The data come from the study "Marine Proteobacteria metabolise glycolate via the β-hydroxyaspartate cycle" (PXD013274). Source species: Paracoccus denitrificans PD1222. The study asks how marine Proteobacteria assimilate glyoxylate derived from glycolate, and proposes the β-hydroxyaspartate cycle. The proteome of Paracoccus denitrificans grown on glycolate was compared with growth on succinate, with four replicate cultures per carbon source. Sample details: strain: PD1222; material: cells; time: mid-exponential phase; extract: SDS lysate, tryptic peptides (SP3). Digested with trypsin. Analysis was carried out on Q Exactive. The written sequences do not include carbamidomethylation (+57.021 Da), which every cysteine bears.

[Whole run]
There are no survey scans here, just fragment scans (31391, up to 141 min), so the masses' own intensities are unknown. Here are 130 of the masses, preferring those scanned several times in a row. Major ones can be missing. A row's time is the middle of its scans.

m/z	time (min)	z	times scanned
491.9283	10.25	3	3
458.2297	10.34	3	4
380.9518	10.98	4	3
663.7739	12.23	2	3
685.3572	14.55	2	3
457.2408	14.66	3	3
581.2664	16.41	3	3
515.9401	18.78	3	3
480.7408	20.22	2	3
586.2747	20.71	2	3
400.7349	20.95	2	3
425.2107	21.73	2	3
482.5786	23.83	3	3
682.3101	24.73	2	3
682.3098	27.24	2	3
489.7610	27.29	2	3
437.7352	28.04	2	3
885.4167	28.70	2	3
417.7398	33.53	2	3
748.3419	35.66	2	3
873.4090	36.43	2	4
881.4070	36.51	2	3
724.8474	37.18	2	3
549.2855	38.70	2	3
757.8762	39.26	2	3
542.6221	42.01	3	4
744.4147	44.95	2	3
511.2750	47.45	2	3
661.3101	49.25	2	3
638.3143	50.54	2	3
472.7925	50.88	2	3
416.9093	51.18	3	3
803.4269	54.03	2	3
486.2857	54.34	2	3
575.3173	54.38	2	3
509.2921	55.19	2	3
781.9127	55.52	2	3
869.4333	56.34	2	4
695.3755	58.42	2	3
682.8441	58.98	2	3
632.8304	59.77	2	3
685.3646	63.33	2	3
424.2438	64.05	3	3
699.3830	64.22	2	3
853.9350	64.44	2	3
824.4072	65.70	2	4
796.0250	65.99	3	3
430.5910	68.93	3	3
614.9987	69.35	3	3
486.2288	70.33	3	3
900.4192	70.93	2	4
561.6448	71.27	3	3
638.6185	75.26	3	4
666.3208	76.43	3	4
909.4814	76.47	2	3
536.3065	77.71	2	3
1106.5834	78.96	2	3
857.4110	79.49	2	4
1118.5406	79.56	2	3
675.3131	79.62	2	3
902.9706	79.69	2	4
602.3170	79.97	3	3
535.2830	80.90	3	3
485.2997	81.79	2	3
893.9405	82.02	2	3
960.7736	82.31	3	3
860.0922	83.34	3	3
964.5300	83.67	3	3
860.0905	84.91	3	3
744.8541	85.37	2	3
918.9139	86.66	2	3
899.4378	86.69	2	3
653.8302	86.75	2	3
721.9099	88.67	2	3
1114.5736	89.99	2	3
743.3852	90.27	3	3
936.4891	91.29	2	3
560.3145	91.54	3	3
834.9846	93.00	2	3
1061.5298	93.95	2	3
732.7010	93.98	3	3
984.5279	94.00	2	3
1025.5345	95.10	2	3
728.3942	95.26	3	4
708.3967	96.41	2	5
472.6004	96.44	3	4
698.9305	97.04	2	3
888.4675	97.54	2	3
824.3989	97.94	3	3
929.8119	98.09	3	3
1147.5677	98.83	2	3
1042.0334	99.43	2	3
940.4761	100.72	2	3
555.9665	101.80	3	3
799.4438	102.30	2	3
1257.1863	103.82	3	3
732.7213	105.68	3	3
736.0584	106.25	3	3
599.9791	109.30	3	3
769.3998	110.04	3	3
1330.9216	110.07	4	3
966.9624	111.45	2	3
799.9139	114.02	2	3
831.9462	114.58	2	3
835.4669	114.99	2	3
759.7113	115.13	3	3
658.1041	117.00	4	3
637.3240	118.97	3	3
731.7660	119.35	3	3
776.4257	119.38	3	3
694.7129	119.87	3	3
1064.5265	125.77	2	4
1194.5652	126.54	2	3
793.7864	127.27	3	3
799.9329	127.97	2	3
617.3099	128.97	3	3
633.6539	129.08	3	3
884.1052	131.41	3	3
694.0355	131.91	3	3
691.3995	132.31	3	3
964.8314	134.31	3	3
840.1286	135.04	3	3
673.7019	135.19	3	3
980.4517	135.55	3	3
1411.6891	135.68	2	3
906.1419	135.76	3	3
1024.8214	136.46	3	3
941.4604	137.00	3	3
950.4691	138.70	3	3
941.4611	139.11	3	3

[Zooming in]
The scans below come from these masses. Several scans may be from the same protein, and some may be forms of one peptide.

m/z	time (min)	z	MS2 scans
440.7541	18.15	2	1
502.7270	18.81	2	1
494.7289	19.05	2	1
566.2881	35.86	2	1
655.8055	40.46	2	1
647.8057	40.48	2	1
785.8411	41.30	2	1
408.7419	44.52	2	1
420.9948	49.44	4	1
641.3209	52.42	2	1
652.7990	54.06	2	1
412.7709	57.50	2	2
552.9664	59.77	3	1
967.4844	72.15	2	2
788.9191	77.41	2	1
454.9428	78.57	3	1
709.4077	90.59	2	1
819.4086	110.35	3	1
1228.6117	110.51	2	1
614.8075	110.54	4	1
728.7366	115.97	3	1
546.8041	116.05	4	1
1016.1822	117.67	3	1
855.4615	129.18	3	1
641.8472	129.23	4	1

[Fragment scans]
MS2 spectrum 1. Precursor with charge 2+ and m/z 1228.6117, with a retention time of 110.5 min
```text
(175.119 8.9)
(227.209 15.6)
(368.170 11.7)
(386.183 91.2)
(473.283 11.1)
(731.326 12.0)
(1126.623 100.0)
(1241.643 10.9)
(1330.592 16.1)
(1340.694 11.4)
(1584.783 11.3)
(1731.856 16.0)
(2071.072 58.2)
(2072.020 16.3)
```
Possible peptides: {"TFHPELFEDVDPAATLAEINAR": "90%"}
Explained peaks:
175.119 y(1)
368.170 b(3)-H2O
386.183 b(3)
473.283 y(4)
731.326 internal PELFED
1126.623 y(11)
1241.643 y(12)
1330.592 b(11)
1584.783 y(15)
1731.856 y(16)

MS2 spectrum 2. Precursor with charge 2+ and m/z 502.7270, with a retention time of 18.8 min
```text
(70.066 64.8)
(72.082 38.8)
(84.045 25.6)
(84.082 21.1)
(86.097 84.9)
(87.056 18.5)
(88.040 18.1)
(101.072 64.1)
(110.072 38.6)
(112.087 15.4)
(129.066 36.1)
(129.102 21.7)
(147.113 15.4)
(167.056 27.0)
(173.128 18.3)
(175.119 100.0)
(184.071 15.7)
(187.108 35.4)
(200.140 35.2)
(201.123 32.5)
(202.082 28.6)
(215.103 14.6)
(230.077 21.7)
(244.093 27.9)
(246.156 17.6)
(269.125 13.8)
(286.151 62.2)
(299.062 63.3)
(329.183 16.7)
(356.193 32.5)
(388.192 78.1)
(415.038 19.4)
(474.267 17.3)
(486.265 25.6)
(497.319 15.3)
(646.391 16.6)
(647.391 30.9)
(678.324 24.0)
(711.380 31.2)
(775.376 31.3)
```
Possible peptides: {"NDPGM(ox)EVAR": "99%"}
Explained peaks:
70.066 imm(P)
72.082 imm(V)
84.045 imm(E-H2O)
87.056 a(1)
88.040 imm(D)
112.087 imm(R-NH3)
175.119 y(1)
202.082 a(2)
230.077 b(2)
246.156 y(2)
356.193 y(7)-CH4SO^2
388.192 y(7)^2
474.267 y(4)
678.324 y(6)
711.380 y(7)-CH4SO
775.376 y(7)

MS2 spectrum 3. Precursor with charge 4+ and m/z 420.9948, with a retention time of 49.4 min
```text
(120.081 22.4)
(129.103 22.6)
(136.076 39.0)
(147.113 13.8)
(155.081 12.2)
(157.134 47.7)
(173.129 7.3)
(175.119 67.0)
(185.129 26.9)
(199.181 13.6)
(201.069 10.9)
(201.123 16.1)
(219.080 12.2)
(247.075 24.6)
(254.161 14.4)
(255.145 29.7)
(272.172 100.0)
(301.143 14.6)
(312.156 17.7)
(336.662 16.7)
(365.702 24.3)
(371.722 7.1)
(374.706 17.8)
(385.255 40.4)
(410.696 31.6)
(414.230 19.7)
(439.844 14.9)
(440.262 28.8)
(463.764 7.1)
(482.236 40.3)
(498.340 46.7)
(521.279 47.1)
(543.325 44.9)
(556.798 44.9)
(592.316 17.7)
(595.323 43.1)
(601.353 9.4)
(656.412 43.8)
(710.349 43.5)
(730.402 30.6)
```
Possible peptides: {"PRPLHEPVDAALIPR": "99%"}
Explained peaks:
157.134 internal AL-CO
175.119 y(1)
185.129 internal AL
201.123 b(5)^3
254.161 b(2)
255.145 y(2)-NH3
272.172 y(2)
312.156 internal PVD
365.702 b(6)^2
385.255 y(3)
414.230 b(7)^2
463.764 b(8)^2
498.340 y(4)
521.279 b(9)^2
556.798 b(10)^2
592.316 b(11)^2
601.353 b(5)
730.402 b(6)

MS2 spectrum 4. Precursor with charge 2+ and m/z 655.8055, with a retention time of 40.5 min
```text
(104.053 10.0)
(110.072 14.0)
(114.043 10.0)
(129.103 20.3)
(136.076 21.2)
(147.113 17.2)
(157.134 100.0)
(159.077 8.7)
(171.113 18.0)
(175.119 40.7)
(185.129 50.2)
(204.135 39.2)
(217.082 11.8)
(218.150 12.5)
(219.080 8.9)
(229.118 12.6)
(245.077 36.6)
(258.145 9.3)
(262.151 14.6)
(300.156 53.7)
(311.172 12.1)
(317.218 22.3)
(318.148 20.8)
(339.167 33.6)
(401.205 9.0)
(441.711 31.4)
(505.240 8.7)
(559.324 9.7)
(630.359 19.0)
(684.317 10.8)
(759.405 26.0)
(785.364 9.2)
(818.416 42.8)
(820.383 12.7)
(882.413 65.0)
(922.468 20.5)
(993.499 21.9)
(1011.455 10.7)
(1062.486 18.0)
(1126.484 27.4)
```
Possible peptides: {"ALDEPTM(ox)QAYR": "99%"}
Explained peaks:
104.053 imm(M)
136.076 imm(Y)
157.134 a(2)
175.119 y(1)
185.129 b(2)
217.082 internal DE-CO
229.118 internal LD
245.077 internal DE
300.156 b(3)
441.711 y(7)^2
684.317 y(5)
785.364 y(6)
818.416 y(7)-CH4SO
882.413 y(7)
1011.455 y(8)
1062.486 y(9)-CH4SO
1126.484 y(9)
Further peaks fit a co-eluting peptide: LGM(ox)AYEAGNAVAK (2+, m/z 655.83): y(1) 147.113, b(2) 171.113, y(2) 218.150, y(3) 317.218, b(3) 318.148, y(6) 559.324, y(7) 630.359, y(8) 759.405, y(9) 922.468, y(10) 993.499

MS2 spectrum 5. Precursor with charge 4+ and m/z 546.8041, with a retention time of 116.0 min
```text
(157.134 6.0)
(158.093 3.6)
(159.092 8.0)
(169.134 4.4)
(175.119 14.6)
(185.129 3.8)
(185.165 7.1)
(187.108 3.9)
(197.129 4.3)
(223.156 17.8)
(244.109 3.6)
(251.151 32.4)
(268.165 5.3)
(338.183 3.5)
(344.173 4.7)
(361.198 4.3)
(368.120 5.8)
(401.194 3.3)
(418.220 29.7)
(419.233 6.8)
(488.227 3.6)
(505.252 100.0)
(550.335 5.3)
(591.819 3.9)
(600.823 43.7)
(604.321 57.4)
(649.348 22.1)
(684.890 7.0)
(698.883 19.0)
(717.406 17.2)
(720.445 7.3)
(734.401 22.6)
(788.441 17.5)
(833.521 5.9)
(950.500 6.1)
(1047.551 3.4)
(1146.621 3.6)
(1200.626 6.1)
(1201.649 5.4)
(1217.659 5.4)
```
Possible peptides: {"HLSVLGLIHDDPVALVSGWR": "99%"}
Explained peaks:
157.134 internal AL-CO
158.093 y(1)-NH3
159.092 imm(W)
169.134 internal PV-CO
175.119 y(1)
185.129 internal AL
187.108 internal SV
197.129 internal PV
223.156 a(2)
244.109 internal GW
251.151 b(2)
268.165 internal PVA
338.183 b(3)
344.173 y(2)-NH3
361.198 y(2)
368.120 internal HDD
401.194 y(3)-NH3
418.220 y(3)
488.227 y(4)-NH3
505.252 y(4)
550.335 b(5)
591.819 b(11)-H2O^2
600.823 b(11)^2
604.321 y(5)
649.348 b(12)^2
698.883 b(13)^2
717.406 y(6)
720.445 b(7)
734.401 b(14)^2
788.441 y(7)
833.521 b(8)

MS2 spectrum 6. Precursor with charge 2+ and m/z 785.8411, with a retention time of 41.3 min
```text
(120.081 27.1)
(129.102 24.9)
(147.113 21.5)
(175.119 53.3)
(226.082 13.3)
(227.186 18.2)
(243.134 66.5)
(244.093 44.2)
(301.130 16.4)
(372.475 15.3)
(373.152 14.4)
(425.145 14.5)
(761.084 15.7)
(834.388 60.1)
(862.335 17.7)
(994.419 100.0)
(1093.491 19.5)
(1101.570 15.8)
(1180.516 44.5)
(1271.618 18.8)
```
Possible peptides: {"ENFSVCSGCGANLR": "90%"}
Explained peaks:
120.081 imm(F)
175.119 y(1)
226.082 b(2)-H2O
244.093 b(2)
373.152 b(3)-H2O
834.388 y(8)
994.419 y(9)
1093.491 y(10)
1180.516 y(11)

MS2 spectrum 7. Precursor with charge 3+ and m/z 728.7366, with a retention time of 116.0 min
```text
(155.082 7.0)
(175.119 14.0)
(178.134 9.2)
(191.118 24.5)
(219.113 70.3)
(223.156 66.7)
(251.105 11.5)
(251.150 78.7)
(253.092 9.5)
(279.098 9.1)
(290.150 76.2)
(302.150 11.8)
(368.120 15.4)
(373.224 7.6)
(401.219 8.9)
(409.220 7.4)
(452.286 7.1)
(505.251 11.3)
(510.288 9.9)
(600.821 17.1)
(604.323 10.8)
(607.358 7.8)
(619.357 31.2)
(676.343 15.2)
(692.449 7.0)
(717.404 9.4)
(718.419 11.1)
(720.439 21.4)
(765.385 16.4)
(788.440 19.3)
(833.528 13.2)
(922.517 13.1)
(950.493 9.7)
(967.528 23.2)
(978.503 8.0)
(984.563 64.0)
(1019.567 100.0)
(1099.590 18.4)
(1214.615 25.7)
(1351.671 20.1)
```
The same neutral mass as scan 5, at another charge and at about the same time. Shared peaks include that scan's b(7), b(8), b(11)^2, y(1), y(4), y(5), y(6) and y(7).
Possible peptides: {"HLSVLGLIHDDPVALVSGWR": "99%"}
Explained peaks:
175.119 y(1)
223.156 a(2)
251.150 b(2)
253.092 internal HD
368.120 internal HDD
505.251 y(4)
600.821 b(11)^2
604.323 y(5)
607.358 b(6)
676.343 y(12)^2
692.449 a(7)
717.404 y(6)
720.439 b(7)
788.440 y(7)
833.528 b(8)
967.528 y(18)^2
984.563 y(9)
1099.590 y(10)
1214.615 y(11)
1351.671 y(12)

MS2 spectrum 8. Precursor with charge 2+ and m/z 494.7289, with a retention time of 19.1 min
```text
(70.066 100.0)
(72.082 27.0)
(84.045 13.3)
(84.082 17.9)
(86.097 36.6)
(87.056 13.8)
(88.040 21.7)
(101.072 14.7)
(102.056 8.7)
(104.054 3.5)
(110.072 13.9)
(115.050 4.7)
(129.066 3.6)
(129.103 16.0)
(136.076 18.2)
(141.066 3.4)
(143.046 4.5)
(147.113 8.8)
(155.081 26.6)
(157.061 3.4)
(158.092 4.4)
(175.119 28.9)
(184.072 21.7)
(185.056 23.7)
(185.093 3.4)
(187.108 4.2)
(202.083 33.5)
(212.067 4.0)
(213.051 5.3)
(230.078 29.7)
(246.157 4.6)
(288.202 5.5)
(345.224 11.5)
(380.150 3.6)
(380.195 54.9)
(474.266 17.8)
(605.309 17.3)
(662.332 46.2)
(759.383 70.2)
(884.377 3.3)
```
Against scan 2, this peptide measures about 16.00 Da lighter. Shared peaks include that scan's b(2), y(1), y(2) and y(4). Shifted by that mass, divided by the ion's charge: scan 2's y(6) to 662.332, y(7) to 759.383, y(7)^2 to 380.195.
Possible peptides: {"NDPGMEVAR": "99%"}
Explained peaks:
70.066 imm(P)
72.082 imm(V)
84.045 imm(E-H2O)
87.056 a(1)
88.040 imm(D)
102.056 imm(E)
104.054 imm(M)
155.081 internal PG
158.092 y(1)-NH3
175.119 y(1)
202.083 a(2)
212.067 b(2)-H2O
213.051 b(2)-NH3
230.078 b(2)
246.157 y(2)
345.224 y(3)
380.195 y(7)^2
474.266 y(4)
605.309 y(5)
662.332 y(6)
759.383 y(7)

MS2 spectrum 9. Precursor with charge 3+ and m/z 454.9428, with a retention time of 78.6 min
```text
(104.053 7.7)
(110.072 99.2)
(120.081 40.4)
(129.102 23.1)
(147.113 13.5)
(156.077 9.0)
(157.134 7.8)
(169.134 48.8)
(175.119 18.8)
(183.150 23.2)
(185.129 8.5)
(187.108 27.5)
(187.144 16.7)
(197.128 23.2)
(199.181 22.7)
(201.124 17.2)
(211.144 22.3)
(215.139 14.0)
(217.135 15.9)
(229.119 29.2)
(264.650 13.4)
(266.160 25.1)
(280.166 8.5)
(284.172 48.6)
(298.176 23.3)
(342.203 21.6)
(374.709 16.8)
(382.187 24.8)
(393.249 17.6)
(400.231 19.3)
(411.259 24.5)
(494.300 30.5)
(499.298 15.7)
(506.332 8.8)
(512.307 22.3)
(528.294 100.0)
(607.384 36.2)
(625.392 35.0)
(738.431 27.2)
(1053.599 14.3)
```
Possible peptides: {"IPVTITPLPFHK": "90%"}
Explained peaks:
110.072 imm(H)
120.081 imm(F)
129.102 y(1)-H2O
147.113 y(1)
169.134 internal PV-CO
183.150 a(2)
187.144 internal TI-CO
197.128 internal PV
201.124 internal VT
211.144 b(2)
215.139 internal TI
264.650 y(4)^2
266.160 y(2)-H2O
280.166 internal PVT-H2O
284.172 y(2)
298.176 internal PVT
382.187 internal PFH
393.249 b(4)-H2O
411.259 b(4)
506.332 b(5)-H2O
512.307 internal PVTIT
528.294 y(4)
607.384 b(6)-H2O
625.392 b(6)
738.431 y(6)

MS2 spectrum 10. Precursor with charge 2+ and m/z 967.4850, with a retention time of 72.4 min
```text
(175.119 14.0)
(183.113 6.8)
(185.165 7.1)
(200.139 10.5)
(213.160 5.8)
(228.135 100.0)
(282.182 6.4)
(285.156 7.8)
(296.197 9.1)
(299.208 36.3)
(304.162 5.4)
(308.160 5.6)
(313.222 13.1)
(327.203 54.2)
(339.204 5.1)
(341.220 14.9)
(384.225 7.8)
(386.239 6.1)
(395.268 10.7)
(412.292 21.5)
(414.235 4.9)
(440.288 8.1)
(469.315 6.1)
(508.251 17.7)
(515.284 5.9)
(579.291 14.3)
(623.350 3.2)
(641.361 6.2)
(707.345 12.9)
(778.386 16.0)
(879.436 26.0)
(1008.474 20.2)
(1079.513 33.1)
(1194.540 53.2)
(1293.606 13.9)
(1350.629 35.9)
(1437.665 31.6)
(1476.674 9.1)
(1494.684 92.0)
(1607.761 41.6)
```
Possible peptides: {"GGLVLGSGVDAETAQAGFER": "99%"}
Explained peaks:
175.119 y(1)
185.165 internal LV-CO
200.139 a(3)
213.160 internal LV
228.135 b(3)
299.208 a(4)
304.162 y(2)
327.203 b(4)
412.292 a(5)
440.288 b(5)
508.251 y(4)
579.291 y(5)
623.350 b(8)-H2O
641.361 b(8)
707.345 y(6)
778.386 y(7)
879.436 y(8)
1008.474 y(9)
1079.513 y(10)
1194.540 y(11)
1293.606 y(12)
1350.629 y(13)
1437.665 y(14)
1476.674 y(15)-H2O
1494.684 y(15)
1607.761 y(16)

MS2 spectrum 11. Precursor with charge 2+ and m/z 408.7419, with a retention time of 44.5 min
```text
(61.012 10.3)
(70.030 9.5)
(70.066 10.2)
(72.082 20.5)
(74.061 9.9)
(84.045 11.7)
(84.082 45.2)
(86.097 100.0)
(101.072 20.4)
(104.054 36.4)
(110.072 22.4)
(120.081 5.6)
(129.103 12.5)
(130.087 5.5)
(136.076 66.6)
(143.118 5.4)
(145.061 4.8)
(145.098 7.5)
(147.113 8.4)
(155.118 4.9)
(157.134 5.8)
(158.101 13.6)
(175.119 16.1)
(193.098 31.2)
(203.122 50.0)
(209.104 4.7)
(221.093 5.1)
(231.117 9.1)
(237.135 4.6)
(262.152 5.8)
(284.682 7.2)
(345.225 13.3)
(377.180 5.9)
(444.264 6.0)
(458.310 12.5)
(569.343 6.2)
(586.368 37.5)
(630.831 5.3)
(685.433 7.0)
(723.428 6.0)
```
Possible peptides: {"MVQIGIR": "99%"}
Explained peaks:
72.082 imm(V)
84.045 imm(Q-NH3)
86.097 imm(L/I)
101.072 imm(Q)
104.054 imm(M)
175.119 y(1)
203.122 a(2)
231.117 b(2)
345.225 y(3)
458.310 y(4)
569.343 y(5)-NH3
586.368 y(5)
685.433 y(6)

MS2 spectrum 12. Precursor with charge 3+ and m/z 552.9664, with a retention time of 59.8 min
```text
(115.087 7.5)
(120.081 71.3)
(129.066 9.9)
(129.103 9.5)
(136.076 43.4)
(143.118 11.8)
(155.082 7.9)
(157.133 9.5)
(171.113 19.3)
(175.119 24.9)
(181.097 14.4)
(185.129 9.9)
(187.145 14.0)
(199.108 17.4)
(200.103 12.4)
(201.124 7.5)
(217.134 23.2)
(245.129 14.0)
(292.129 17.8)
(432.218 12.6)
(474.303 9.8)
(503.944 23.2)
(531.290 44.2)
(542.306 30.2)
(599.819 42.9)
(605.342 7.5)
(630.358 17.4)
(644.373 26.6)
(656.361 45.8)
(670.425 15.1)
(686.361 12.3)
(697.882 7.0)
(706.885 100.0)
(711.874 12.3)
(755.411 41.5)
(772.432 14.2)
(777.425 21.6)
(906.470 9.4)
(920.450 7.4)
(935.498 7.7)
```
Possible peptides: {"FPTIDQIRPVGSGNR": "99%"}
Explained peaks:
120.081 imm(F)
171.113 internal PT-CO
175.119 y(1)
181.097 internal PT-H2O
199.108 internal PT
217.134 a(2)
245.129 b(2)
503.944 y(14)^3
542.306 y(10)^2
599.819 y(11)^2
656.361 b(12)^2
686.361 y(7)
697.882 y(13)-H2O^2
706.885 y(13)^2
755.411 y(14)^2

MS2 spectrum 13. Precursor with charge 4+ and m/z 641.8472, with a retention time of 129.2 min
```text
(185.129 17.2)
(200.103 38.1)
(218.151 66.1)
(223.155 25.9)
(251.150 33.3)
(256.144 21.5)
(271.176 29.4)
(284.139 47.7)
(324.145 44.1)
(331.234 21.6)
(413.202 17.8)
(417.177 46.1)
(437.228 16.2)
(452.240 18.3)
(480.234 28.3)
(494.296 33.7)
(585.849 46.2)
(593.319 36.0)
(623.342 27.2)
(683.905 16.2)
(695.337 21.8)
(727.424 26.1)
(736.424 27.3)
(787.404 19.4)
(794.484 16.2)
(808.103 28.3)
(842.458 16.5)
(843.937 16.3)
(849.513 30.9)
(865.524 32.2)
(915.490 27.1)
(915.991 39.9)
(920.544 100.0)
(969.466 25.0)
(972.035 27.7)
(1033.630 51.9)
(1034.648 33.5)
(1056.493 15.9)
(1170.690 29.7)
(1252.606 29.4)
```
Possible peptides: {"AAGVWHLFNDSPVHIALIEYLAK": "99%"}
Explained peaks:
185.129 internal IA
200.103 b(3)
218.151 y(2)
223.155 internal HL-CO
251.150 internal HL
324.145 internal WH
331.234 y(3)
437.228 internal WHL
480.234 internal GVWH
494.296 y(4)
585.849 y(10)^2
623.342 y(5)
683.905 y(12)^2
727.424 y(13)^2
736.424 y(6)
808.103 y(21)^3
849.513 y(7)
915.490 y(16)^2
915.991 y(16)^2+i
920.544 y(8)
972.035 y(17)^2
1033.630 y(9)
1170.690 y(10)

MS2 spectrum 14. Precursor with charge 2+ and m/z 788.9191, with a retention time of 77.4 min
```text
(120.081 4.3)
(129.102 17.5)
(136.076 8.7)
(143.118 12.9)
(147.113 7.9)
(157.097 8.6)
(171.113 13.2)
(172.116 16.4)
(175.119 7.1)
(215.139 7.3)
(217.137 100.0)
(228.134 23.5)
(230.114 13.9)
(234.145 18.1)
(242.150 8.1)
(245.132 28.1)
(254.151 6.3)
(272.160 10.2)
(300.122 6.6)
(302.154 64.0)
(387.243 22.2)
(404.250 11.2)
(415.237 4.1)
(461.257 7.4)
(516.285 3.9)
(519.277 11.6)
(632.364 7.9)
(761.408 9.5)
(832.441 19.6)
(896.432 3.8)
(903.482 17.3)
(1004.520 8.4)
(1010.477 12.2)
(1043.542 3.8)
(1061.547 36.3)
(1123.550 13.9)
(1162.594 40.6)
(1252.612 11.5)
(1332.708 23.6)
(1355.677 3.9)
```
Possible peptides: {"MIGLTGTAAEIDAVSK": "99%"}
Explained peaks:
129.102 y(1)-H2O
143.118 internal IG-CO
147.113 y(1)
171.113 internal IG
215.139 internal LT
217.137 a(2)
230.114 internal GTA
234.145 y(2)
245.132 b(2)
254.151 internal GLT-H2O
272.160 internal GLT
302.154 b(3)
387.243 a(4)
404.250 y(4)
415.237 b(4)
516.285 b(5)
519.277 y(5)
632.364 y(6)
761.408 y(7)
832.441 y(8)
903.482 y(9)
1004.520 y(10)
1043.542 y(11)-H2O
1061.547 y(11)
1162.594 y(12)
1332.708 y(14)

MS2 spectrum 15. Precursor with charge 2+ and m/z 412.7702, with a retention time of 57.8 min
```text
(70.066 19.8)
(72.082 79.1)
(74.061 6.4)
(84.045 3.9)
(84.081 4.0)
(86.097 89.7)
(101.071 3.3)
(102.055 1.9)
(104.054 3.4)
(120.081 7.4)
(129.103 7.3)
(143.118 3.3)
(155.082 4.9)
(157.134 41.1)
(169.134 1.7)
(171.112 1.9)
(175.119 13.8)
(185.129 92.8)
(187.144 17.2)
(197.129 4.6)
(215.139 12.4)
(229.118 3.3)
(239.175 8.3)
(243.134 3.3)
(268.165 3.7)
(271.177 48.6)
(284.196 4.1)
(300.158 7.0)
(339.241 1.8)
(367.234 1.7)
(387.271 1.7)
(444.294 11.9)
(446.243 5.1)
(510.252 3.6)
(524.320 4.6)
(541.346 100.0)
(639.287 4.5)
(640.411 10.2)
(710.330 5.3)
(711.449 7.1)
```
Possible peptides: {"LAVPGIVR": "99%"}
Explained peaks:
70.066 imm(P)
72.082 imm(V)
86.097 imm(L/I)
143.118 internal AV-CO
155.082 internal PG
157.134 a(2)
169.134 internal VP-CO
171.112 internal AV
175.119 y(1)
185.129 b(2)
197.129 internal VP
268.165 internal AVP
271.177 y(5)^2
284.196 b(3)
367.234 internal VPGI
387.271 y(3)
444.294 y(4)
524.320 y(5)-NH3
541.346 y(5)
640.411 y(6)
711.449 y(7)

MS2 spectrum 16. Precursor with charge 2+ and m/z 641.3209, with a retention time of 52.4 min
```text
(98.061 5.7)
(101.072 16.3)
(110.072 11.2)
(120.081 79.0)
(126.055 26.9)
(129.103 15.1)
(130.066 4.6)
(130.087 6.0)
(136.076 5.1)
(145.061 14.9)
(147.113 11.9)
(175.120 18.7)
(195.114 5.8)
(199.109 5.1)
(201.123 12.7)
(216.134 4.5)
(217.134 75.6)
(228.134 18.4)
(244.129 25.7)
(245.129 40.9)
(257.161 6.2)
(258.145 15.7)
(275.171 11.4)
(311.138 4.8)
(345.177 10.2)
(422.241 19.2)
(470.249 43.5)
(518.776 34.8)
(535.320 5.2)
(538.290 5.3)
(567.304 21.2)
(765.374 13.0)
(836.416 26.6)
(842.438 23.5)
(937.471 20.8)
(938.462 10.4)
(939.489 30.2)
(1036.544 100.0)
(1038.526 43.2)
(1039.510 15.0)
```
Possible peptides: {"SGVTTADDLFQK": "99%"}
Explained peaks:
101.072 imm(Q)
120.081 imm(F)
129.103 y(1)-H2O
130.087 y(1)-NH3
145.061 b(2)
147.113 y(1)
216.134 a(3)
244.129 b(3)
257.161 y(2)-H2O
258.145 y(2)-NH3
275.171 y(2)
345.177 b(4)
422.241 y(3)
535.320 y(4)
765.374 y(6)
836.416 y(7)
937.471 y(8)

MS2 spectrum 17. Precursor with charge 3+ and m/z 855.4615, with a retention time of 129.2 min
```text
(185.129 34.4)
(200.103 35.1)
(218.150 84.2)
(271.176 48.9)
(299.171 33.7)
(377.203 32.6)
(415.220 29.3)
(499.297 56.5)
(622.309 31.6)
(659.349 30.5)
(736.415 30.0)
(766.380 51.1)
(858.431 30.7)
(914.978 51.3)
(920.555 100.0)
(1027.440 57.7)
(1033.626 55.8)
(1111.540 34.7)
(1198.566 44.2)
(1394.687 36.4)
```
Same neutral mass as scan 13, at another charge and at about the same time. The peaks in common include that scan's b(3), y(2), y(6), y(8) and y(9).
Possible peptides: {"AAGVWHLFNDSPVHIALIEYLAK": "99%"}
Explained peaks:
185.129 internal IA
200.103 b(3)
218.150 y(2)
271.176 a(4)
299.171 b(4)
622.309 b(6)
736.415 y(6)
766.380 b(14)^2
858.431 b(16)^2
914.978 b(17)^2
920.555 y(8)
1033.626 y(9)
1111.540 b(10)
1198.566 b(11)
1394.687 b(13)

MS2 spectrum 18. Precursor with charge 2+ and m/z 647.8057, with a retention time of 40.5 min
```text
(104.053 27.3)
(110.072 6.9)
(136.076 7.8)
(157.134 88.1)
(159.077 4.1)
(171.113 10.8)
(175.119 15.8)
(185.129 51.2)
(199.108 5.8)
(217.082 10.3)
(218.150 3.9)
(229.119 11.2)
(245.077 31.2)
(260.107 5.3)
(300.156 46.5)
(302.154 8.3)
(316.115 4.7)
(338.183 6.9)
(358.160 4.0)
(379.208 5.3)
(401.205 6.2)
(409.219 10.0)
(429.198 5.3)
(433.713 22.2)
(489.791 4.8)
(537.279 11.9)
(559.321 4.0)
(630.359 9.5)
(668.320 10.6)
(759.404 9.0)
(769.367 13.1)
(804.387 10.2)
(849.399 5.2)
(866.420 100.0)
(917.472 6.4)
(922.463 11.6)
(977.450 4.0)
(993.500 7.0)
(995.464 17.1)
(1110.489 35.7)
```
Compared with scan 4, this peptide measures about 16.00 Da lighter. Shared peaks include that scan's b(2), b(3) and y(1). Moved by the same mass, divided by the ion's charge: scan 4's y(5) to 668.320, y(6) to 769.367, y(7) to 866.420, y(7)^2 to 433.713, y(8) to 995.464.
Possible peptides: {"ALDEPTMQAYR": "99%"}
Explained peaks:
104.053 imm(M)
136.076 imm(Y)
157.134 a(2)
175.119 y(1)
185.129 b(2)
199.108 internal PT
217.082 internal DE-CO
229.119 internal LD
245.077 internal DE
260.107 internal MQ
300.156 b(3)
338.183 y(2)
358.160 internal LDE
401.205 a(4)
409.219 y(3)
429.198 b(4)
433.713 y(7)^2
537.279 y(4)
668.320 y(5)
769.367 y(6)
849.399 y(7)-NH3
866.420 y(7)
977.450 y(8)-H2O
995.464 y(8)
1110.489 y(9)
Further peaks fit a co-eluting peptide: LGMAYEAGNAVAK (2+, m/z 647.83): b(2) 171.113, y(2) 218.150, b(3) 302.154, y(6) 559.321, y(7) 630.359, y(8) 759.404, y(9) 922.463, y(10) 993.500

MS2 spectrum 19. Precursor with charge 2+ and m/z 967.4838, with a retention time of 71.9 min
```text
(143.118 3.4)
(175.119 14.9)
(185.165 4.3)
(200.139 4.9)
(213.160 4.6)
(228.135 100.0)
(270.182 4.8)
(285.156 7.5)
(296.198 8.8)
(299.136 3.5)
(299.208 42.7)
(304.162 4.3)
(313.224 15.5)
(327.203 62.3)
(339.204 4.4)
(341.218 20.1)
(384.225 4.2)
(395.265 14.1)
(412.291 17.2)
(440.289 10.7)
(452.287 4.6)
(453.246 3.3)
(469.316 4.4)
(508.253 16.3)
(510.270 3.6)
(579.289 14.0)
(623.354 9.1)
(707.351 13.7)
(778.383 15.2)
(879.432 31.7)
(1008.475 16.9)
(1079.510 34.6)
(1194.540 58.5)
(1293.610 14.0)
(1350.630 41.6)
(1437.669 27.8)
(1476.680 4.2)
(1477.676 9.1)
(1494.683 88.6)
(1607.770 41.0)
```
The same precursor as scan 10. Shared peaks include that scan's y(9), y(10), y(11), y(12), y(13), y(14), y(15) and y(16).
Possible peptides: {"GGLVLGSGVDAETAQAGFER": "99%"}
Explained peaks:
175.119 y(1)
185.165 internal LV-CO
200.139 a(3)
213.160 internal LV
228.135 b(3)
270.182 internal GLV
299.208 a(4)
304.162 y(2)
327.203 b(4)
412.291 a(5)
440.289 b(5)
508.253 y(4)
579.289 y(5)
623.354 b(8)-H2O
707.351 y(6)
778.383 y(7)
879.432 y(8)
1008.475 y(9)
1079.510 y(10)
1194.540 y(11)
1293.610 y(12)
1350.630 y(13)
1437.669 y(14)
1476.680 y(15)-H2O
1494.683 y(15)
1607.770 y(16)

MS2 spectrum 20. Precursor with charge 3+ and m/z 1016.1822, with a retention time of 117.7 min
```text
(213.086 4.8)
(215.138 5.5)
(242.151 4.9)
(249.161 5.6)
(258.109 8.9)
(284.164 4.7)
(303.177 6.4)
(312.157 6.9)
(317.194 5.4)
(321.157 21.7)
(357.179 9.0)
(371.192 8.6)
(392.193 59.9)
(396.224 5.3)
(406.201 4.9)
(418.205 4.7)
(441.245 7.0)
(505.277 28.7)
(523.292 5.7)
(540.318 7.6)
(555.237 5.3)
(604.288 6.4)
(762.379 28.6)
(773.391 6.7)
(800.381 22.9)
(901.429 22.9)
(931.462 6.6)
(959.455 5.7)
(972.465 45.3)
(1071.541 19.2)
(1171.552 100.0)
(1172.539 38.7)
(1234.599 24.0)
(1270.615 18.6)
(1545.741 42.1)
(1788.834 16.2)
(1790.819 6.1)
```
Possible peptides: {"GVLGNVSLEYLIGADPDVYVATGGTHMAAR": "90%"}
Explained peaks:
242.151 internal IGA
312.157 internal PDV
317.194 y(3)
357.179 internal IGAD
441.245 b(5)
523.292 b(6)-NH3
540.318 b(6)
800.381 y(8)
901.429 y(9)
972.465 y(10)
1071.541 y(11)
1234.599 y(12)
1545.741 y(15)
1788.834 y(18)

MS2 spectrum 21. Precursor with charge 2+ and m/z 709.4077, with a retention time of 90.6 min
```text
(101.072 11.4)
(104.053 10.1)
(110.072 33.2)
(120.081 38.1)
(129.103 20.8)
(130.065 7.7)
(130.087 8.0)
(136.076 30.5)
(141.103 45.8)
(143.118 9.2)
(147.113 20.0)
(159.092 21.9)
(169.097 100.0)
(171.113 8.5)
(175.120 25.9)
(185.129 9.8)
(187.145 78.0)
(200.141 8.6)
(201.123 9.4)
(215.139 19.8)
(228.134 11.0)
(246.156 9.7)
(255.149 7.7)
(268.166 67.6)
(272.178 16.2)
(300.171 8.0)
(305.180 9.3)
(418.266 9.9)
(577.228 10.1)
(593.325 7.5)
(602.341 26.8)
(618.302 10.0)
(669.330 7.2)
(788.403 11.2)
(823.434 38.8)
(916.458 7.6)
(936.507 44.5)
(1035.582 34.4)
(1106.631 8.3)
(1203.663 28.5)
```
Possible peptides: {"TLPAVLNQYLGTK": "99%"}
Explained peaks:
101.072 imm(Q)
129.103 y(1)-H2O
130.087 y(1)-NH3
136.076 imm(Y)
141.103 internal PA-CO
143.118 internal AV-CO
147.113 y(1)
169.097 internal PA
171.113 internal AV
187.145 a(2)
200.141 internal LN-CO
215.139 b(2)
228.134 internal LN
268.166 internal PAV
305.180 y(3)
418.266 y(4)
593.325 y(11)-H2O^2
602.341 y(11)^2
823.434 y(7)
936.507 y(8)
1035.582 y(9)
1106.631 y(10)
1203.663 y(11)

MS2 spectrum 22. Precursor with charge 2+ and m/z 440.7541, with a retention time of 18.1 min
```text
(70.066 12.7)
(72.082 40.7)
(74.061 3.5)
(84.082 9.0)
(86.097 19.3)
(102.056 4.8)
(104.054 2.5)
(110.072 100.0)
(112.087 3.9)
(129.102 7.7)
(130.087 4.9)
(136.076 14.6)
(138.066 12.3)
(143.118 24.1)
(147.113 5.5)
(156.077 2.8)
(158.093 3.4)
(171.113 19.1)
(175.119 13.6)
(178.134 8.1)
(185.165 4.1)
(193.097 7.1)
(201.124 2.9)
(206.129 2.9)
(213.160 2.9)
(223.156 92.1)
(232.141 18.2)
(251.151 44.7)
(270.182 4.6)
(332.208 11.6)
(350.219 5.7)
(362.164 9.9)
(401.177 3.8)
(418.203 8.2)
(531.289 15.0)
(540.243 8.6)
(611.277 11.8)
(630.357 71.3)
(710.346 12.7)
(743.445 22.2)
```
Possible peptides: {"HIVLGEGR": "99%"}
Explained peaks:
72.082 imm(V)
86.097 imm(L/I)
102.056 imm(E)
110.072 imm(H)
112.087 imm(R-NH3)
143.118 internal LG-CO
158.093 y(1)-NH3
171.113 internal LG
175.119 y(1)
185.165 internal IV-CO
213.160 internal IV
223.156 a(2)
232.141 y(2)
251.151 b(2)
270.182 internal VLG
332.208 b(3)-H2O
350.219 b(3)
401.177 y(4)-NH3
418.203 y(4)
531.289 y(5)
630.357 y(6)
743.445 y(7)

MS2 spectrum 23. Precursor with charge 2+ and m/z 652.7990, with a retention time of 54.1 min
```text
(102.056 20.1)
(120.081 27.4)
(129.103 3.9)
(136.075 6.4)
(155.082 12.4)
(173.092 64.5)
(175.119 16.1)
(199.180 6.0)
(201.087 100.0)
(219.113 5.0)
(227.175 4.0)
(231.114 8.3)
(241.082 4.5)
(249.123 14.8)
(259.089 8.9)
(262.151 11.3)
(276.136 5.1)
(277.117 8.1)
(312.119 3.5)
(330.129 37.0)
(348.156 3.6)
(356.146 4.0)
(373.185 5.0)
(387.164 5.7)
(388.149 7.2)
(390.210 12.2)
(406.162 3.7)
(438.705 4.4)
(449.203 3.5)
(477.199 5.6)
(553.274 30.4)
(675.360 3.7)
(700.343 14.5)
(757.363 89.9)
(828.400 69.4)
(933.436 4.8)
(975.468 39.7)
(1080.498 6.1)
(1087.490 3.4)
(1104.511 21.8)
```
Possible peptides: {"AEEFAGFYQSR": "99%"}
Explained peaks:
102.056 imm(E)
120.081 imm(F)
136.075 imm(Y)
173.092 a(2)
175.119 y(1)
201.087 b(2)
219.113 internal FA
249.123 internal EF-CO
262.151 y(2)
276.136 internal FAG
277.117 internal EF
312.119 b(3)-H2O
330.129 b(3)
348.156 internal EFA
373.185 y(3)-NH3
388.149 internal EEF-H2O
390.210 y(3)
406.162 internal EEF
449.203 a(4)
477.199 b(4)
553.274 y(4)
700.343 y(5)
757.363 y(6)
828.400 y(7)
975.468 y(8)
1087.490 y(9)-NH3
1104.511 y(9)

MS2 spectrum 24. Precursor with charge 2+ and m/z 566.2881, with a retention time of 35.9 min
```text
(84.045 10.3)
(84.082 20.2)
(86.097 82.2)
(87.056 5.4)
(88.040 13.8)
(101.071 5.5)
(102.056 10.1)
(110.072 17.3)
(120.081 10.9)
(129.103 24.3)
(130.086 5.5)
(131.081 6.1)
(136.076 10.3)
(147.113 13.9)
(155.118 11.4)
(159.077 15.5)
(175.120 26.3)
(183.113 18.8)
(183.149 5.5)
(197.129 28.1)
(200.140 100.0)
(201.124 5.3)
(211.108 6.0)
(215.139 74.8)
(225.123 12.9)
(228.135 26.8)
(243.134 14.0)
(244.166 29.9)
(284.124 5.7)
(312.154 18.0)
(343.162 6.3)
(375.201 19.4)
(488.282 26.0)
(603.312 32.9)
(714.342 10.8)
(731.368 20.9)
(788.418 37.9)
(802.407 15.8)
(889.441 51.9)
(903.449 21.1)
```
Possible peptides: {"ELSAQDLAER": "99%"}
Explained peaks:
84.045 imm(E-H2O)
86.097 imm(L/I)
88.040 imm(D)
101.071 imm(Q)
102.056 a(1)
131.081 internal SA-CO
159.077 internal SA
175.120 y(1)
183.113 internal LS-H2O
201.124 internal LS
215.139 a(2)
225.123 b(2)-H2O
243.134 b(2)
312.154 b(3)-H2O
375.201 y(3)
488.282 y(4)
603.312 y(5)
714.342 y(6)-NH3
731.368 y(6)
802.407 y(7)
889.441 y(8)

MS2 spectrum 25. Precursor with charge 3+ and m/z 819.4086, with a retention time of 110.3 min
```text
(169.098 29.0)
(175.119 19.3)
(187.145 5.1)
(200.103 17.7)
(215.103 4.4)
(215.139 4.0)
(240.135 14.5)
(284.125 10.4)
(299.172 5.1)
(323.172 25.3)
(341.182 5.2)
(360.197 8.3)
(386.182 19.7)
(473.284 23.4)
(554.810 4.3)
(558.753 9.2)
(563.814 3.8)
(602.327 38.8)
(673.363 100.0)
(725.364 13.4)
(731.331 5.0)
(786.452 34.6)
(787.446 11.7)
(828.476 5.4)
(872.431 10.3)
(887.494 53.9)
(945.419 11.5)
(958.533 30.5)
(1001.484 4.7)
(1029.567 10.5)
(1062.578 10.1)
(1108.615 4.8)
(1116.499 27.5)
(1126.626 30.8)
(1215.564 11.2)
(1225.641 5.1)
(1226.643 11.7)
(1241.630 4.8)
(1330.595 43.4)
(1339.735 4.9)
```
Same neutral mass as scan 1, in a different charge state and at about the same time. The peaks in common include scan 1's b(3), b(11), y(1), y(4) and y(11).
Possible peptides: {"TFHPELFEDVDPAATLAEINAR": "99%"}
Explained peaks:
169.098 internal PA
175.119 y(1)
187.145 internal TL-CO
215.103 internal DV
215.139 internal TL
240.135 internal PAA
284.125 internal DPA
299.172 internal INA
341.182 internal PAAT
360.197 y(3)
386.182 b(3)
473.284 y(4)
554.810 y(11)-H2O^2
558.753 b(9)^2
563.814 y(11)^2
602.327 y(5)
673.363 y(6)
725.364 b(6)
786.452 y(7)
872.431 b(7)
887.494 y(8)
958.533 y(9)
1001.484 b(8)
1029.567 y(10)
1108.615 y(11)-H2O
1116.499 b(9)
1126.626 y(11)
1215.564 b(10)
1330.595 b(11)

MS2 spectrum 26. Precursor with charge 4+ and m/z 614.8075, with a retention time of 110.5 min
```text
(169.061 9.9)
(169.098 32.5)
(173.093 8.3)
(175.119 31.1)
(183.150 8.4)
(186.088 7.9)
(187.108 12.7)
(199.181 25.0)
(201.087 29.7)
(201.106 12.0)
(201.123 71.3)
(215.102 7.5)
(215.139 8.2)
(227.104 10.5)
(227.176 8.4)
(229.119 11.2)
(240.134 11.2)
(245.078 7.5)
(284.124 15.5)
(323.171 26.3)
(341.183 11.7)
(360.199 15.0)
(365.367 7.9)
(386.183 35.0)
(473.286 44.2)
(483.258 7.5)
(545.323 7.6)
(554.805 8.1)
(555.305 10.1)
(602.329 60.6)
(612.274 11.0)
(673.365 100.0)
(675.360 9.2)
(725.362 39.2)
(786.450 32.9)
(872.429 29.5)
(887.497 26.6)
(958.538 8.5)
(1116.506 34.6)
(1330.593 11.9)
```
Same neutral mass as scan 25, at another charge and at about the same time. Shared peaks include scan 25's y(1), y(3), y(4), y(5), y(6), y(7), y(8) and y(9).
Possible peptides: {"TFHPELFEDVDPAATLAEINAR": "99%"}
Explained peaks:
169.098 internal PA
173.093 internal AT
175.119 y(1)
186.088 internal NA
187.108 internal DV-CO
201.087 internal AE
215.102 internal DV
215.139 internal TL
227.104 internal PE
240.134 internal PAA
245.078 internal ED
284.124 internal DPA
341.183 internal PAAT
360.199 y(3)
386.183 b(3)
473.286 y(4)
554.805 y(11)-H2O^2
555.305 y(11)-NH3^2
602.329 y(5)
612.274 b(5)
673.365 y(6)
725.362 b(6)
786.450 y(7)
872.429 b(7)
887.497 y(8)
958.538 y(9)
1116.506 b(9)
1330.593 b(11)

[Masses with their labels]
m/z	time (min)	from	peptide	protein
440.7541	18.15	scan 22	HIVLGEGR	Periplasmic binding protein (A1B560)
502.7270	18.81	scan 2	NDPGM(ox)EVAR	Periplasmic binding protein (A1B560)
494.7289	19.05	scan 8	NDPGMEVAR	Periplasmic binding protein (A1B560)
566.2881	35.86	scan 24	ELSAQDLAER	Electron transport protein SCO1/SenC (A1B5S0)
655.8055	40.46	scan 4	ALDEPTM(ox)QAYR	Periplasmic binding protein (A1B560)
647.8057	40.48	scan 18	ALDEPTMQAYR	Periplasmic binding protein (A1B560)
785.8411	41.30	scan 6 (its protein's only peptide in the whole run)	ENFSVCSGCGANLR	Uncharacterized protein (A1B018) (rests on one peptide)
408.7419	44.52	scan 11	MVQIGIR	Agmatinase (A1BCD2)
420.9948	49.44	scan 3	PRPLHEPVDAALIPR	Agmatinase (A1BCD2)
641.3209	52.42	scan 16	SGVTTADDLFQK	Uncharacterized protein UPF0065 (A1B750)
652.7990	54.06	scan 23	AEEFAGFYQSR	Periplasmic binding protein (A1B560)
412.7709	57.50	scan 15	LAVPGIVR	Periplasmic binding protein (A1B560)
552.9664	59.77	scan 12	FPTIDQIRPVGSGNR	Periplasmic binding protein (A1B560)
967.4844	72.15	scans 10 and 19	GGLVLGSGVDAETAQAGFER	Periplasmic binding protein (A1B560)
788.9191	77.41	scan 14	MIGLTGTAAEIDAVSK	Electron transport protein SCO1/SenC (A1B5S0)
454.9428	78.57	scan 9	IPVTITPLPFHK	-
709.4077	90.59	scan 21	TLPAVLNQYLGTK	Uncharacterized protein UPF0065 (A1B750)
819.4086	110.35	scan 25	TFHPELFEDVDPAATLAEINAR	Periplasmic binding protein (A1B560)
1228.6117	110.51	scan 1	TFHPELFEDVDPAATLAEINAR	Periplasmic binding protein (A1B560)
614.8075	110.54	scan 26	TFHPELFEDVDPAATLAEINAR	Periplasmic binding protein (A1B560)
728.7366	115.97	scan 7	HLSVLGLIHDDPVALVSGWR	Periplasmic binding protein (A1B560)
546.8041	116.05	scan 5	HLSVLGLIHDDPVALVSGWR	Periplasmic binding protein (A1B560)
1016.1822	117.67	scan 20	GVLGNVSLEYLIGADPDVYVATGGTHMAAR	Periplasmic binding protein (A1B560)
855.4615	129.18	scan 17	AAGVWHLFNDSPVHIALIEYLAK	Periplasmic binding protein (A1B560)
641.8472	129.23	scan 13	AAGVWHLFNDSPVHIALIEYLAK	Periplasmic binding protein (A1B560)

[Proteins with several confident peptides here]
- Scans 1, 2, 4, 5, 7, 8, 10, 12, 13, 15, 17, 18, 19, 20, 22, 23, 25 and 26: 11 peptides of Periplasmic binding protein (Pden_2567, A1B560). These scans cover residues 42-69, 73-83, 86-100, 123-131, 171-181, 189-196, 238-287 and 305-349 of its 365 residues.
- Scans 3 and 11: 2 peptides of Agmatinase (Pden_5116, A1BCD2). These scans cover residues 2-16 and 187-193 of its 322 residues.
- Scans 14 and 24: 2 peptides of Electron transport protein SCO1/SenC (Pden_2780, A1B5S0). These scans cover residues 138-153 and 194-203 of its 216 residues.
- Scans 16 and 21: 2 peptides of Uncharacterized protein UPF0065 (Pden_3266, A1B750). These scans cover residues 143-154 and 169-181 of its 343 residues.